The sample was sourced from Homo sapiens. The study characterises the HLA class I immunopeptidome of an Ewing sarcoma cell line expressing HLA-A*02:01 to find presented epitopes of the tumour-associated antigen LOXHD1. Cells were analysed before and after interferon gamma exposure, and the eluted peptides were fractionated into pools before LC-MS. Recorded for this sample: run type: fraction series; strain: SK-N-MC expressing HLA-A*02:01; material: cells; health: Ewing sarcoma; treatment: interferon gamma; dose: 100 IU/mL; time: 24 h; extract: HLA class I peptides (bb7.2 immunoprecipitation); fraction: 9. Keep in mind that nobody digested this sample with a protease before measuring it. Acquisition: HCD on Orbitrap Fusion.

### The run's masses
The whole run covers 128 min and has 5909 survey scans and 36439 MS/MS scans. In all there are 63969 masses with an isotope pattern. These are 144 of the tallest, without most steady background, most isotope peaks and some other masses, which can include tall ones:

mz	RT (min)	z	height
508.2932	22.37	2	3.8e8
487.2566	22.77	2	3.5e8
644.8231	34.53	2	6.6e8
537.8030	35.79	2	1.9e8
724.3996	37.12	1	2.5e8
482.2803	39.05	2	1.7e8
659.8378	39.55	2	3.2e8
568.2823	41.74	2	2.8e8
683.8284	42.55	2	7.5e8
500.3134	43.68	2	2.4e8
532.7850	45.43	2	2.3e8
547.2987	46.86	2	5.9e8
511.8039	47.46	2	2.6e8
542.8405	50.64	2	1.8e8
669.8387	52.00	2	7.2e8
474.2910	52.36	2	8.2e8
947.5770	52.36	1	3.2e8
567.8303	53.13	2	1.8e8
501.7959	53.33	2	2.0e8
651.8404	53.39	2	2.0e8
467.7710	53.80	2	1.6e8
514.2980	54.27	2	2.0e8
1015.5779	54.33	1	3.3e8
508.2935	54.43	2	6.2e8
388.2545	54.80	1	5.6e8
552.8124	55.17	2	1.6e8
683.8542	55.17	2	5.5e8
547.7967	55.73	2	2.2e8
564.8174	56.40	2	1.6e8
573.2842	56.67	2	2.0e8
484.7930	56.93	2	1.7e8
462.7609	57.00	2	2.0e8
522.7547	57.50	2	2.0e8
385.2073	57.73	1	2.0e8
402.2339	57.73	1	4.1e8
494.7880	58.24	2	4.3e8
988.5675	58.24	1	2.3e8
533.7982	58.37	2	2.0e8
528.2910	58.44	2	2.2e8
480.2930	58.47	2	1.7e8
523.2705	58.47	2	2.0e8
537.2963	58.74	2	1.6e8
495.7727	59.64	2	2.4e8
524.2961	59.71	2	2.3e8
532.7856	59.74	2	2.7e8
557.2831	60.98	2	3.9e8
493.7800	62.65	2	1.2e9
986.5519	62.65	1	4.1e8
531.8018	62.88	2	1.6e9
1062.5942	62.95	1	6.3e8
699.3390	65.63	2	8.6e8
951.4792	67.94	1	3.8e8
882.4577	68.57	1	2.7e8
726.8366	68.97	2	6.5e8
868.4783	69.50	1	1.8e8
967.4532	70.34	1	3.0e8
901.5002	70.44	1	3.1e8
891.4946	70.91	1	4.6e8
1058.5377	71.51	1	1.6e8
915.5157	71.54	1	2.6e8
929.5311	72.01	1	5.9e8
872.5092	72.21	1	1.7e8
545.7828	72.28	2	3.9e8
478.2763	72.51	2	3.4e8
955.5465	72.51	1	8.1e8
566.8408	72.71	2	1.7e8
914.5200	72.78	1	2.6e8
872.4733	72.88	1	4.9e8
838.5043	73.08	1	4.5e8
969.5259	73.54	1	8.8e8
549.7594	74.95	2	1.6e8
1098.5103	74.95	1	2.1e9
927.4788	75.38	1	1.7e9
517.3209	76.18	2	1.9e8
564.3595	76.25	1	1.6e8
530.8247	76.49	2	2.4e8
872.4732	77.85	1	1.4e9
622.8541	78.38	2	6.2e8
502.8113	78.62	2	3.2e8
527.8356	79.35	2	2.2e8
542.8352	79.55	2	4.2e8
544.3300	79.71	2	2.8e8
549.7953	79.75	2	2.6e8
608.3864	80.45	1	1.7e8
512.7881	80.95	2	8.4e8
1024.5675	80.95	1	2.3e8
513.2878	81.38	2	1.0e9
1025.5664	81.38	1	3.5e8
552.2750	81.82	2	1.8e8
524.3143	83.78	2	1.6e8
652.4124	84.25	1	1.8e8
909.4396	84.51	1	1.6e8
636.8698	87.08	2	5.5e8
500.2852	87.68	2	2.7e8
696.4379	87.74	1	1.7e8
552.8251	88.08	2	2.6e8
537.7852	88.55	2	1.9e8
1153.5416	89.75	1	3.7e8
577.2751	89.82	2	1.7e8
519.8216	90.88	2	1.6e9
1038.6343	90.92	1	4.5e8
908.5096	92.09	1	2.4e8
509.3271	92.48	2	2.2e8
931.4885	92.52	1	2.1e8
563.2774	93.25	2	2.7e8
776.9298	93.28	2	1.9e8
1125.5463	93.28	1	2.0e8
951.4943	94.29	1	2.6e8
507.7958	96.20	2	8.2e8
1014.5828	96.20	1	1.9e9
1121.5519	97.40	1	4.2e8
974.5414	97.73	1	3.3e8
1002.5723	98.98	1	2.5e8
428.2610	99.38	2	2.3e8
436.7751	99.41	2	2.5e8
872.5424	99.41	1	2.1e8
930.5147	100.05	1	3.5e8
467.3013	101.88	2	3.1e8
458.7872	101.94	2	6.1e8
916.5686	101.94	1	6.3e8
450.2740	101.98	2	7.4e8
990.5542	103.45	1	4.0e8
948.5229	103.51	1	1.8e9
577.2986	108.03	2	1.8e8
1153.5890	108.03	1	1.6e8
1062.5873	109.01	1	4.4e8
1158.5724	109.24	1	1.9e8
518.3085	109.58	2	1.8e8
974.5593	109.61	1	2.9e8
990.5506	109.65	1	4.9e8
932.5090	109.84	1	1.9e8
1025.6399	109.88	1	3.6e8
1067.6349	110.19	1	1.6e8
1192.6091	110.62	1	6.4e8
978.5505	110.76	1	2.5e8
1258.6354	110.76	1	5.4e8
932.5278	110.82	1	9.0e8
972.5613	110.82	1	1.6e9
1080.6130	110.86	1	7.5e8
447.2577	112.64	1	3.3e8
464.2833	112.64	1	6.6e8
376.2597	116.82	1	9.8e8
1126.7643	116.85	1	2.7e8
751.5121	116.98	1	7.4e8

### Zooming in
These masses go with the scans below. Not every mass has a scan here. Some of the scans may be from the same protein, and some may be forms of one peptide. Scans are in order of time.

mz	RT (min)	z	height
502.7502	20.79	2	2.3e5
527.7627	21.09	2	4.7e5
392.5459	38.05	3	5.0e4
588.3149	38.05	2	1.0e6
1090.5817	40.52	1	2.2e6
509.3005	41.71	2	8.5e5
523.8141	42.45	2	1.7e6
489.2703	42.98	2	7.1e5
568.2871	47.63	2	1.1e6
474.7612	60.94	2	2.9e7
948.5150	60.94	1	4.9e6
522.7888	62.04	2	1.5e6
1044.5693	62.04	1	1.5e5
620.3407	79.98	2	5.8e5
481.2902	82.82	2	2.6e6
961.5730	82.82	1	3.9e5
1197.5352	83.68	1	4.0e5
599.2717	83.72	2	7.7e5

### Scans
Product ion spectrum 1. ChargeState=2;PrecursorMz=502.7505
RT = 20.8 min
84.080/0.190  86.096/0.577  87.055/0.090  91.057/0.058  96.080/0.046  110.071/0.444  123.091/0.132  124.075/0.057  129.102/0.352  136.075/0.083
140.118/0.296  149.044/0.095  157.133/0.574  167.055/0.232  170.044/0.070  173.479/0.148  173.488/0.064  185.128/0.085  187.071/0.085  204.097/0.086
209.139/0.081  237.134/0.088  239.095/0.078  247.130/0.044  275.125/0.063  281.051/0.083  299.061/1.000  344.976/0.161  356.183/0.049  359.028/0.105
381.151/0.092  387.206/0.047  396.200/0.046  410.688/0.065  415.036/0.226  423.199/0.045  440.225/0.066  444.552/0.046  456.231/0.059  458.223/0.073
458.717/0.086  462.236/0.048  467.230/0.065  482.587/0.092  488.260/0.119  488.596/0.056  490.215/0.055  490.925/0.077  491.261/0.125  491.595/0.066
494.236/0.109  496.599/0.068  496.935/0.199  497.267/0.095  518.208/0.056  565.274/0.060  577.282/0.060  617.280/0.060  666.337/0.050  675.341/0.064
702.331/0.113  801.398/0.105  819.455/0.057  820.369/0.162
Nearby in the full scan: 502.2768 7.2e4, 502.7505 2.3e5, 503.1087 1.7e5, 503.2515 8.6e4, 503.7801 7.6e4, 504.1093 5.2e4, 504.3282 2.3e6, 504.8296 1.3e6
Ion assignments:
ion	m/z
y2	204.097
y4	440.225
y5	577.282
y7	820.369
y7^2+	410.688
y8^2+	467.230
b2	185.128
b5	565.274
b6	702.331
b7	801.398
b8^2+	458.223
y2-NH3	187.071
y4-NH3	423.199
y8-NH3^2+	458.717
a2	157.133
precursor-NH3^2+	494.236
int. NEH	381.151
int. NEHH	518.208
immonium L/I	86.096
immonium N	87.055
immonium H	110.071
Sequence: ALNEHHVNA (almost certain)

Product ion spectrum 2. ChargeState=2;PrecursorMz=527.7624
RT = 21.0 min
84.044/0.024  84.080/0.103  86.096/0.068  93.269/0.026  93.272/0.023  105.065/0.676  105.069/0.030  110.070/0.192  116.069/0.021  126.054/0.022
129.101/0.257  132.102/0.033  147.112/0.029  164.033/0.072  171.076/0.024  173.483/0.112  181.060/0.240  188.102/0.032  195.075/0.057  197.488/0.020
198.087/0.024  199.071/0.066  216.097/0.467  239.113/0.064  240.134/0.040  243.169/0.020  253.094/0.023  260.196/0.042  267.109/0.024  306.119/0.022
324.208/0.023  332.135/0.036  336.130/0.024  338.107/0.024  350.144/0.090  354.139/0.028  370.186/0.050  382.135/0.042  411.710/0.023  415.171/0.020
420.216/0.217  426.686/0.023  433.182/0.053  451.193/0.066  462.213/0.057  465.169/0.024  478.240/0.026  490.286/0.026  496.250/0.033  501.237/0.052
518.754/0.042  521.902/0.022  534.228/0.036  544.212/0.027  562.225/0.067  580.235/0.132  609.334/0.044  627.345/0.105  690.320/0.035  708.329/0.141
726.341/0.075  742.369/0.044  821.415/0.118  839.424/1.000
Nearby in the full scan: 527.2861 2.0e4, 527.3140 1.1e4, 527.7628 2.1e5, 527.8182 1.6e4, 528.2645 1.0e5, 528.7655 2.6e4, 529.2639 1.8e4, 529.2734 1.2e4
Ion assignments:
ion	m/z
y1	132.102
y2	260.196
y4	490.286
y5	627.345
y6	742.369
y7	839.424
y7^2+	420.216
b2	216.097
b8^2+	462.213
y2-NH3	243.169
y5-H2O	609.334
y7-H2O	821.415
b2-H2O	198.087
b2-NH3	199.071
a2	188.102
precursor-H2O^2+	518.754
int. HT	239.113
int. DH	253.094
int. DHT-H2O	336.130
int. PDH	350.144
int. DHT	354.139
int. PDHT	451.193
int. HTEK	496.250
int. PDHTE	580.235
int. PDHTEK	708.329
immonium E-H2O	84.044
immonium K-NH3	84.080
immonium L/I	86.096
immonium H	110.070
Sequence: SQPDHTEKL (almost certain)

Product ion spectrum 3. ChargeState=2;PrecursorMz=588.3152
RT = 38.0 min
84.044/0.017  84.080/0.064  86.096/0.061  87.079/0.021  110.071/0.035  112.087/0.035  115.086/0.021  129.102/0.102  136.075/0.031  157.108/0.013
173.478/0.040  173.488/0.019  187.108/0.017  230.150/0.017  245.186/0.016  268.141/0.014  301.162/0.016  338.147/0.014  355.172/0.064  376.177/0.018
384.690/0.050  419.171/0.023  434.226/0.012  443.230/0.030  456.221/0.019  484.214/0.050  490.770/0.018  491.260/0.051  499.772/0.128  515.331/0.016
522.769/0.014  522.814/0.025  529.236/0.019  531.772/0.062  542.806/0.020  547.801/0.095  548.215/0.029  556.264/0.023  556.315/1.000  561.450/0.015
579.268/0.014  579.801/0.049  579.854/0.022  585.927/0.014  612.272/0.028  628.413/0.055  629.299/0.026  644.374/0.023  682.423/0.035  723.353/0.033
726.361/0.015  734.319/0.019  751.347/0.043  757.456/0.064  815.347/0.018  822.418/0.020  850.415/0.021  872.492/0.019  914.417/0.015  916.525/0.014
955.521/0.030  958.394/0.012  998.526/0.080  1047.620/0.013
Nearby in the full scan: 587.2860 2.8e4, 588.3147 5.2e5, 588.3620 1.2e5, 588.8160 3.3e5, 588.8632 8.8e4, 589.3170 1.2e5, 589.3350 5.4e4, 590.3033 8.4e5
Ion assignments:
ion	m/z
y2	245.186
y5	628.413
y6	757.456
y7	872.492
b3	419.171
b4	548.215
b8^2+	522.769
y8-CH4SO	955.521
b3-CH4SO	355.172
b4-CH4SO	484.214
b5-CH4SO	612.272
b6-NH3	815.347
b7-NH3	914.417
precursor-CH4SO^2+	556.315
precursor-NH3^2+	579.801
immonium E-H2O	84.044
immonium L/I	86.096
immonium R-NH3	112.087
Sequence: RM(ox)DEQRVLL (highly likely)

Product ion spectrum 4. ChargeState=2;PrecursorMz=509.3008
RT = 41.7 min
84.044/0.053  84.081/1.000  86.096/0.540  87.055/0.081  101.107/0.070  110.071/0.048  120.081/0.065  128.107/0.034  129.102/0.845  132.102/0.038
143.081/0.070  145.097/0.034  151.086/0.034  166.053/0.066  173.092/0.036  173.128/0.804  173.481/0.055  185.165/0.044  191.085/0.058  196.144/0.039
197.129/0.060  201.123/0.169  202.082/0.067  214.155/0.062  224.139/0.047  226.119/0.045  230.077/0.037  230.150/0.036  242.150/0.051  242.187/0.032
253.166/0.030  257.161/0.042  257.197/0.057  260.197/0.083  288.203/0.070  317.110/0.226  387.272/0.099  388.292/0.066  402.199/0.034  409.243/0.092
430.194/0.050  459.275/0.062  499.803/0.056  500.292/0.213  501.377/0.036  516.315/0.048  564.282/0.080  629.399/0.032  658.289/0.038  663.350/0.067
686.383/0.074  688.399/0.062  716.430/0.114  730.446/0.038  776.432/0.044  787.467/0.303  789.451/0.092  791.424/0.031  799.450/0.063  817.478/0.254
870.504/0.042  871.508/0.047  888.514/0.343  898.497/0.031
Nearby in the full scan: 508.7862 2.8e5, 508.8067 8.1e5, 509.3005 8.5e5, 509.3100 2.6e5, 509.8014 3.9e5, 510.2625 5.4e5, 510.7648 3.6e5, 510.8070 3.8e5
Ion assignments:
ion	m/z
y1	132.102
y2	260.197
y3	388.292
y4	501.377
y6	730.446
y7	817.478
y7^2+	409.243
b2	201.123
b4	402.199
y2-H2O	242.187
a2	173.128
precursor-H2O^2+	500.292
int. SND	317.110
int. LSND	430.194
immonium K-NH3	84.081
immonium L/I	86.096
immonium N	87.055
immonium K	101.107
Sequence: SLSNDIKKL (almost certain)

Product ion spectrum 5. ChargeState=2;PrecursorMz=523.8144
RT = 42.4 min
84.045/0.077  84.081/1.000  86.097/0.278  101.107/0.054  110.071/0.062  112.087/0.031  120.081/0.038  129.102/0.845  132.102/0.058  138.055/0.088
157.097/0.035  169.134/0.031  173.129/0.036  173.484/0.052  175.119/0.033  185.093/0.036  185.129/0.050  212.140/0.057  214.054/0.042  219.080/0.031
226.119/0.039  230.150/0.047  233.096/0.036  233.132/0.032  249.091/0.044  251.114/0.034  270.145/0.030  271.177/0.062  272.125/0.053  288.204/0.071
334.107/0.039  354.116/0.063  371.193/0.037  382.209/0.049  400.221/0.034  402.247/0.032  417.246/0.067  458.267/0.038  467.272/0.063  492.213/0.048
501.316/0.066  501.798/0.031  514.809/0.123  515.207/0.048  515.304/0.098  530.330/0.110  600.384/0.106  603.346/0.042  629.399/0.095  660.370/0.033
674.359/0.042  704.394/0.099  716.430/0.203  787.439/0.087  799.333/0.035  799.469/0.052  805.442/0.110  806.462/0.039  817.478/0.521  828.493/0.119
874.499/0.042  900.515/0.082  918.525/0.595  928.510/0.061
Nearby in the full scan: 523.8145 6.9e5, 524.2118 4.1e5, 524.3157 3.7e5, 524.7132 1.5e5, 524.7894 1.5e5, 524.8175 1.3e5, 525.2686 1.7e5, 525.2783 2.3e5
Ion assignments:
ion	m/z
y1	132.102
y2	288.204
y3	417.246
y4	530.330
y5	629.399
y6	716.430
y7	817.478
y8	918.525
b2	230.150
b8^2+	458.267
y2-NH3	271.177
y7-H2O	799.469
y8-H2O	900.515
b2-H2O	212.140
b4-H2O	400.221
a1	101.107
precursor-H2O^2+	514.809
precursor-NH3^2+	515.304
immonium E-H2O	84.045
immonium K-NH3	84.081
immonium L/I	86.097
immonium R-NH3	112.087
Sequence: KTTSVLERL (almost certain)

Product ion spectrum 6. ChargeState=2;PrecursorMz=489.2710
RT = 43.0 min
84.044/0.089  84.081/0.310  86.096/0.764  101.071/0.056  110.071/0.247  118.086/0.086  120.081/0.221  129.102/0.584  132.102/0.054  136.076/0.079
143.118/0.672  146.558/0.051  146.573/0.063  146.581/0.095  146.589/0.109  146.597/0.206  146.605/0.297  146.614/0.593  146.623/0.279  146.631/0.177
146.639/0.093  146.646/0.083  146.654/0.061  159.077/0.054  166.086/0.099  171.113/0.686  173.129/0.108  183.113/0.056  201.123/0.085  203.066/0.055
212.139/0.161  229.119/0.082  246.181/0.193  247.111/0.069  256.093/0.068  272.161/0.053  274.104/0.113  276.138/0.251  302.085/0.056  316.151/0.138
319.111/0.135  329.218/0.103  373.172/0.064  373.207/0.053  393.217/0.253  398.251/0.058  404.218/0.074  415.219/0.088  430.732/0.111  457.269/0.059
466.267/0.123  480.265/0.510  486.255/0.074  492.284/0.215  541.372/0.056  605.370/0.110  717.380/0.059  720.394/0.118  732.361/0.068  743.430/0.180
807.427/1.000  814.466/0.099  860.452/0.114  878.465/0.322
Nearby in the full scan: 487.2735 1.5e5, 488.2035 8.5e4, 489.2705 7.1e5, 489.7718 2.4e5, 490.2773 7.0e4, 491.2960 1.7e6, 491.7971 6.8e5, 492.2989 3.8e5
Ion assignments:
ion	m/z
y1	118.086
y2	246.181
y3	393.217
y4	492.284
y5	605.370
y6	720.394
y7	807.427
y7^2+	404.218
y8	878.465
b2	171.113
b4	373.172
b5	486.255
b7	732.361
b8	860.452
b8^2+	430.732
y3-CH4SO	329.218
y5-CH4SO	541.372
y7-CH4SO	743.430
y8-CH4SO	814.466
a2	143.118
precursor-CH4SO^2+	457.269
precursor-H2O^2+	480.265
int. AS	159.077
int. DL-CO	201.123
int. SD	203.066
int. DL	229.119
int. VM(ox)	247.111
int. ASD-H2O	256.093
int. ASD	274.104
int. M(ox)K	276.138
int. SDL	316.151
int. SDLV	415.219
immonium K-NH3	84.081
immonium L/I	86.096
Sequence: VASDLVM(ox)KV (almost certain)

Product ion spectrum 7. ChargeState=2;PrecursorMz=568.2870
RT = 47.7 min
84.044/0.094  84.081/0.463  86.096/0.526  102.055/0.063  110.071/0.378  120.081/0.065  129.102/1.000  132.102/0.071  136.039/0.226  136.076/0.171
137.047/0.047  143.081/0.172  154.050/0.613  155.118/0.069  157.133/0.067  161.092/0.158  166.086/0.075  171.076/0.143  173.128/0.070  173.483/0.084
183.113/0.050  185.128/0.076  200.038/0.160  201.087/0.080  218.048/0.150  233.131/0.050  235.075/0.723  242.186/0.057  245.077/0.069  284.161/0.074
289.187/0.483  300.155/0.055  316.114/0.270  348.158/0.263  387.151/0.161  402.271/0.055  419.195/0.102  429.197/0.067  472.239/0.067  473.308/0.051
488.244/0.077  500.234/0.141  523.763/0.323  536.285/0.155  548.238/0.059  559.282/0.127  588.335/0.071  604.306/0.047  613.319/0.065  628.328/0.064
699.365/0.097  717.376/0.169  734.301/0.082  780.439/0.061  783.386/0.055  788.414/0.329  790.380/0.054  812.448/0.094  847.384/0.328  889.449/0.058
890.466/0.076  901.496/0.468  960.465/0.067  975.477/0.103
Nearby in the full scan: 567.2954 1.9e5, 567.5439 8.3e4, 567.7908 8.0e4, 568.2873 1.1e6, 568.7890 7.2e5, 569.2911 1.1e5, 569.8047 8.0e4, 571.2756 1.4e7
Ion assignments:
ion	m/z
y2	161.092
y3	289.187
y4	402.271
y5	473.308
y6	588.335
y7	717.376
y8	788.414
y9	901.496
b2	235.075
b3	348.158
b4	419.195
b5	548.238
b7	734.301
b8	847.384
b9	975.477
b9^2+	488.244
b10^2+	523.763
y2-H2O	143.081
y7-H2O	699.365
b2-CH4SO	171.076
b3-CH4SO	284.161
b8-CH4SO	783.386
precursor-CH4SO^2+	536.285
precursor-H2O^2+	559.282
int. LA-CO	157.133
int. LA	185.128
int. AE	201.087
int. IK	242.186
int. ED	245.077
int. DAI	300.155
int. AED	316.114
int. AEDA	387.151
int. LAED	429.197
immonium E-H2O	84.044
immonium K-NH3	84.081
immonium L/I	86.096
immonium E	102.055
Sequence: SM(ox)LAEDAIKAA (almost certain)

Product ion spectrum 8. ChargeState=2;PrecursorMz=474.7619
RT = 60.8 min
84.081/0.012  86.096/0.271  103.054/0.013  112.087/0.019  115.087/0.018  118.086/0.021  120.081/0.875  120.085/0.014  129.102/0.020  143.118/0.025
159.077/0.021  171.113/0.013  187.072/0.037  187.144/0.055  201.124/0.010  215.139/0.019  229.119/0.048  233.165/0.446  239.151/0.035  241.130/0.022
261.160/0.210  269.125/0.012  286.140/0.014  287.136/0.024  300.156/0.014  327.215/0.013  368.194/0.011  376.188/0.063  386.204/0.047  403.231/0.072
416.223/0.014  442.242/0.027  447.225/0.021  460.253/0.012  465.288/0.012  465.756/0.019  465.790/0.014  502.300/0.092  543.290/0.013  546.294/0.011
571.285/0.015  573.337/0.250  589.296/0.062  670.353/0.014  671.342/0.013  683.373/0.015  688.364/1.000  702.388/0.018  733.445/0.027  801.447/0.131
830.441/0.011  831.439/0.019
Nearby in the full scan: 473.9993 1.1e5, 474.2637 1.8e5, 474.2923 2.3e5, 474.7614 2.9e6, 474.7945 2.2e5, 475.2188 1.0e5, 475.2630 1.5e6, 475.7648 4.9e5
Ion assignments:
ion	m/z
y1	118.086
y3	403.231
y4	502.300
y5	573.337
y6	688.364
y7	801.447
b2	261.160
b3	376.188
b4	447.225
b5	546.294
b6	702.388
b7	831.439
b7^2+	416.223
y2-H2O	229.119
y3-NH3	386.204
y6-H2O	670.353
y6-NH3	671.342
a2	233.165
precursor-H2O^2+	465.756
int. AV-CO	143.118
int. DA-CO	159.077
int. AV	171.113
int. DA	187.072
int. DAV	286.140
int. LDA	300.156
int. AVR	327.215
int. DAVR	442.242
immonium L/I	86.096
immonium R-NH3	112.087
immonium F	120.081
Sequence: FLDAVREV (almost certain)

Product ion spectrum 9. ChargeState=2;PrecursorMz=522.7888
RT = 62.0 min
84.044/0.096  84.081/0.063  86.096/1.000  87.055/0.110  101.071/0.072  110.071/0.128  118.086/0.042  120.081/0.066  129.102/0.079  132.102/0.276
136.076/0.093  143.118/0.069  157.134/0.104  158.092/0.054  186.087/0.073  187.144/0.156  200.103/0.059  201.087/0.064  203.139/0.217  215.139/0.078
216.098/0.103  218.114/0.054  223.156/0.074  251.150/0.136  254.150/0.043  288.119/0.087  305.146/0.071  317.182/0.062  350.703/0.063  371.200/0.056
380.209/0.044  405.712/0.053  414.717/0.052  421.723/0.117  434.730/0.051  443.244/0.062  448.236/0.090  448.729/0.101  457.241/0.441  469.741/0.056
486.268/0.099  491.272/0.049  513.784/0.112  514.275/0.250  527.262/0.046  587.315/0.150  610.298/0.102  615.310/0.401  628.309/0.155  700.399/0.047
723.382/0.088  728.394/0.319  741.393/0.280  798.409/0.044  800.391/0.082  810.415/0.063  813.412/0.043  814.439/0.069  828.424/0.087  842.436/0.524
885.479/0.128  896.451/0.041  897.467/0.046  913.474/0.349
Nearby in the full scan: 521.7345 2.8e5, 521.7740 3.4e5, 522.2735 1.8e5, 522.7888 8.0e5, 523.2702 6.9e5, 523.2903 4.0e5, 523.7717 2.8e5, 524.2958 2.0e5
Ion assignments:
ion	m/z
y1	132.102
y2	203.139
y3	317.182
b2	215.139
b4	486.268
b5	615.310
b6	728.394
b7	842.436
b7^2+	421.723
b8	913.474
b8^2+	457.241
y7-NH3	813.412
b8-NH3	896.451
b8-H2O^2+	448.236
b8-NH3^2+	448.729
a2	187.144
a5	587.315
a6	700.399
a7	814.439
a8	885.479
precursor-H2O^2+	513.784
precursor-NH3^2+	514.275
int. NA-CO	158.092
int. NA	186.087
immonium E-H2O	84.044
immonium L/I	86.096
immonium N	87.055
Sequence: TLRDEINAI (almost certain)
Likely also present: HLFETISQA, 2+, precursor 523.27. Ions: y2 218.114, b2 251.150, y3 305.146, b4 527.262, b5 628.309, b6 741.393, b7 828.424

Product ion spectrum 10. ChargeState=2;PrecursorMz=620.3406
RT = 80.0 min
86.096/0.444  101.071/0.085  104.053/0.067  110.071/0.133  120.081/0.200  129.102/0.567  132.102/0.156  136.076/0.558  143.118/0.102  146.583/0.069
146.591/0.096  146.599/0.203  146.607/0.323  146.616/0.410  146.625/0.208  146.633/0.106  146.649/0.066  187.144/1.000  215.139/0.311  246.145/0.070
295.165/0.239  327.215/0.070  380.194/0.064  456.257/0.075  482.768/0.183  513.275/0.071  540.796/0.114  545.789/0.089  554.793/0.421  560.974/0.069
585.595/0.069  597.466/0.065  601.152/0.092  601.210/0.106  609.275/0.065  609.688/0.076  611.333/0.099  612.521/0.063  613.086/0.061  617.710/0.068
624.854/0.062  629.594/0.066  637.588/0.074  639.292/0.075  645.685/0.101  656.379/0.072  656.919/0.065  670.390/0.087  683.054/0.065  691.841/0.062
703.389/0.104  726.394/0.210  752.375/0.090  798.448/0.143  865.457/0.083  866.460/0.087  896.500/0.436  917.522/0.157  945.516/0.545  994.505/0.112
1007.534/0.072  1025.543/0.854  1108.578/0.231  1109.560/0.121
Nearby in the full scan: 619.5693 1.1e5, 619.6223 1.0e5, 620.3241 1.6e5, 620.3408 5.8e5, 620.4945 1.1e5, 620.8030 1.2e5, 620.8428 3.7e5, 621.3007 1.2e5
Ion assignments:
ion	m/z
y1	132.102
y2	295.165
y5	726.394
y7	896.500
y8	1025.543
y8^2+	513.275
b2	215.139
b6	670.390
b7	798.448
b8	945.516
b9	1108.578
b9^2+	554.793
y8-H2O	1007.534
b9-H2O^2+	545.789
a2	187.144
a8	917.522
precursor-H2O^2+	611.333
int. GIR	327.215
int. EGIR	456.257
immonium L/I	86.096
immonium Q	101.071
immonium F	120.081
immonium Y	136.076
Sequence: TLEGIRQFYI (almost certain)

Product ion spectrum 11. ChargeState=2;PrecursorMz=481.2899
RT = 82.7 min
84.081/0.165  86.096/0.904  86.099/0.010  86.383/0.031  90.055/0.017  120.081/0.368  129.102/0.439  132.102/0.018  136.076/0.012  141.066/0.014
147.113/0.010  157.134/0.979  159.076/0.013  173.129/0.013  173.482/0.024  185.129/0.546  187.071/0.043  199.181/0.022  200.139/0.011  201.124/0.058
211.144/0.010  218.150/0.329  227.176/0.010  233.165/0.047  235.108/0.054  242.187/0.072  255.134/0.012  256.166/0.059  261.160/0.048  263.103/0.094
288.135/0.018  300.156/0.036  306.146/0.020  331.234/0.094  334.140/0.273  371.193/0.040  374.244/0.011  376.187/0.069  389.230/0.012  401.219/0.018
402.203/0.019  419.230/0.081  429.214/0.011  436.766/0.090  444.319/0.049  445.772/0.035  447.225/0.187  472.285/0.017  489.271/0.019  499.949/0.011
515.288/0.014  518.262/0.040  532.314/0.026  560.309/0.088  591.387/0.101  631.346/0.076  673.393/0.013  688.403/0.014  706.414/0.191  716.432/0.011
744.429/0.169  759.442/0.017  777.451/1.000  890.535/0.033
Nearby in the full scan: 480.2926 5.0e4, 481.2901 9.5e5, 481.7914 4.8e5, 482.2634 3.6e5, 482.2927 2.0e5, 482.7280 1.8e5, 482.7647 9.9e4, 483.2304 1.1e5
Ion assignments:
ion	m/z
y1	90.055
y2	218.150
y3	331.234
y4	444.319
y5	591.387
y6	706.414
y7	777.451
y7^2+	389.230
b2	185.129
b3	256.166
b4	371.193
b5	518.262
b6	631.346
b7	744.429
b8^2+	436.766
y2-H2O	200.139
y2-NH3	201.124
y6-H2O	688.403
y7-H2O	759.442
a2	157.134
a7	716.432
precursor-H2O^2+	472.285
int. AD-CO	159.076
int. AD	187.071
int. LL-CO	199.181
int. LL	227.176
int. FL-CO	233.165
int. DF-CO	235.108
int. LK	242.187
int. FL	261.160
int. DF	263.103
int. ADF	334.140
int. FLL	374.244
int. DFL	376.187
int. ADFL	447.225
int. DFLL	489.271
immonium K-NH3	84.081
immonium L/I	86.096
immonium F	120.081
Sequence: LAADFLLKA (highly likely)

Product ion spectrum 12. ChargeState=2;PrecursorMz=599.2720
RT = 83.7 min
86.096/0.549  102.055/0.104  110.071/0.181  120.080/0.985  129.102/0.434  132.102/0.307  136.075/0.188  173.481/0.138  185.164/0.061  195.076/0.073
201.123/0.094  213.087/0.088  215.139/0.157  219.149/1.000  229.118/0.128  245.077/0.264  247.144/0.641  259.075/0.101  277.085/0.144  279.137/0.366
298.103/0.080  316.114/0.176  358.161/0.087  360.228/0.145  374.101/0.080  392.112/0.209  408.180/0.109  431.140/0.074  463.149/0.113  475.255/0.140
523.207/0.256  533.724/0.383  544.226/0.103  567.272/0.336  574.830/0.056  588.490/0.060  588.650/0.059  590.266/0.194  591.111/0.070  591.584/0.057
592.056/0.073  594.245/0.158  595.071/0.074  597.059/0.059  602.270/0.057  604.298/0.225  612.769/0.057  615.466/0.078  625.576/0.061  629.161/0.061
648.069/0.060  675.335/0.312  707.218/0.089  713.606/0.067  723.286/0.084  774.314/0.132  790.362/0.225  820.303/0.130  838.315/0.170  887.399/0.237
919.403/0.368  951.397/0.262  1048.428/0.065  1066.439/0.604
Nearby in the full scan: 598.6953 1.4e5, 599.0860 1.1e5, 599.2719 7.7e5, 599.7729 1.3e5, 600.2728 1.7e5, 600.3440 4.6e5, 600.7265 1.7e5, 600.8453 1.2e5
Ion assignments:
ion	m/z
y1	132.102
y2	279.137
y3	408.180
y4	523.207
y5	594.245
y6	723.286
y7	838.315
y8	951.397
b2	247.144
b3	360.228
b4	475.255
b5	604.298
b6	675.335
b7	790.362
b8	919.403
b9	1066.439
y2-CH4SO	215.139
y7-CH4SO	774.314
y7-H2O	820.303
y8-CH4SO	887.399
b9-H2O	1048.428
a2	219.149
precursor-CH4SO^2+	567.272
precursor-H2O^2+	590.266
int. LD-CO	201.123
int. LD	229.118
int. DE	245.077
int. EM(ox)-H2O	259.075
int. EM(ox)	277.085
int. DEA-H2O	298.103
int. DEA	316.114
int. LDE	358.161
int. DEM(ox)-H2O	374.101
int. DEM(ox)	392.112
int. DEAD	431.140
int. ADEM(ox)	463.149
immonium L/I	86.096
immonium E	102.055
immonium F	120.080
Sequence: FVLDEADEM(ox)L (almost certain)

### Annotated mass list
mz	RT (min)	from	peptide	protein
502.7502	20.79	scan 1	ALNEHHVNA	KRR1
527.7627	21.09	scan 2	SQPDHTEKL	MTR
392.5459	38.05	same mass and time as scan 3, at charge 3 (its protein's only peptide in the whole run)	RM(ox)DEQRVLL	GPSM2 (rests on one peptide)
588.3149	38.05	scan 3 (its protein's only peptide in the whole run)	RM(ox)DEQRVLL	GPSM2 (rests on one peptide)
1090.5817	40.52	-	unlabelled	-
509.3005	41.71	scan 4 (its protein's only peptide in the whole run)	SLSNDIKKL	WDR11 (rests on one peptide)
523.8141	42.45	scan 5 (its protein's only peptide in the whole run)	KTTSVLERL	TTC27 (rests on one peptide)
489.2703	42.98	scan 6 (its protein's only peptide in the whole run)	VASDLVM(ox)KV	UGGT1 (rests on one peptide)
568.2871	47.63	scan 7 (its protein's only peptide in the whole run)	SM(ox)LAEDAIKAA	ISCU (rests on one peptide)
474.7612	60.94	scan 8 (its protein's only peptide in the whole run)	FLDAVREV	BCAP29 (rests on one peptide)
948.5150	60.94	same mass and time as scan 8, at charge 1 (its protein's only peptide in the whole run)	FLDAVREV	BCAP29 (rests on one peptide)
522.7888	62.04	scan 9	TLRDEINAI	MTR
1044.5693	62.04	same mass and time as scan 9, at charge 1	TLRDEINAI	MTR
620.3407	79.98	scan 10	TLEGIRQFYI	EIF4A1
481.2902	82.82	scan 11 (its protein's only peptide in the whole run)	LAADFLLKA	MMAA (rests on one peptide)
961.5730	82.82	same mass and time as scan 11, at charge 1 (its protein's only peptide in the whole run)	LAADFLLKA	MMAA (rests on one peptide)
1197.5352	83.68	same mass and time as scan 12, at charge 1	FVLDEADEM(ox)L	EIF4A1 (or a close relative)
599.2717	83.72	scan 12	FVLDEADEM(ox)L	EIF4A1 (or a close relative)

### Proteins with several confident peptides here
- Scans 2 and 9: 2 peptides of Methionine synthase (MTR, Q99707). These scans cover residues 17-25 and 1179-1187 of its 1265 residues.
- Scans 10 and 12: 2 peptides of Eukaryotic initiation factor 4A-I (EIF4A1, P60842). These scans cover residues 179-188 and 242-251 of its 406 residues. 1 of the peptides could also come from a close relative.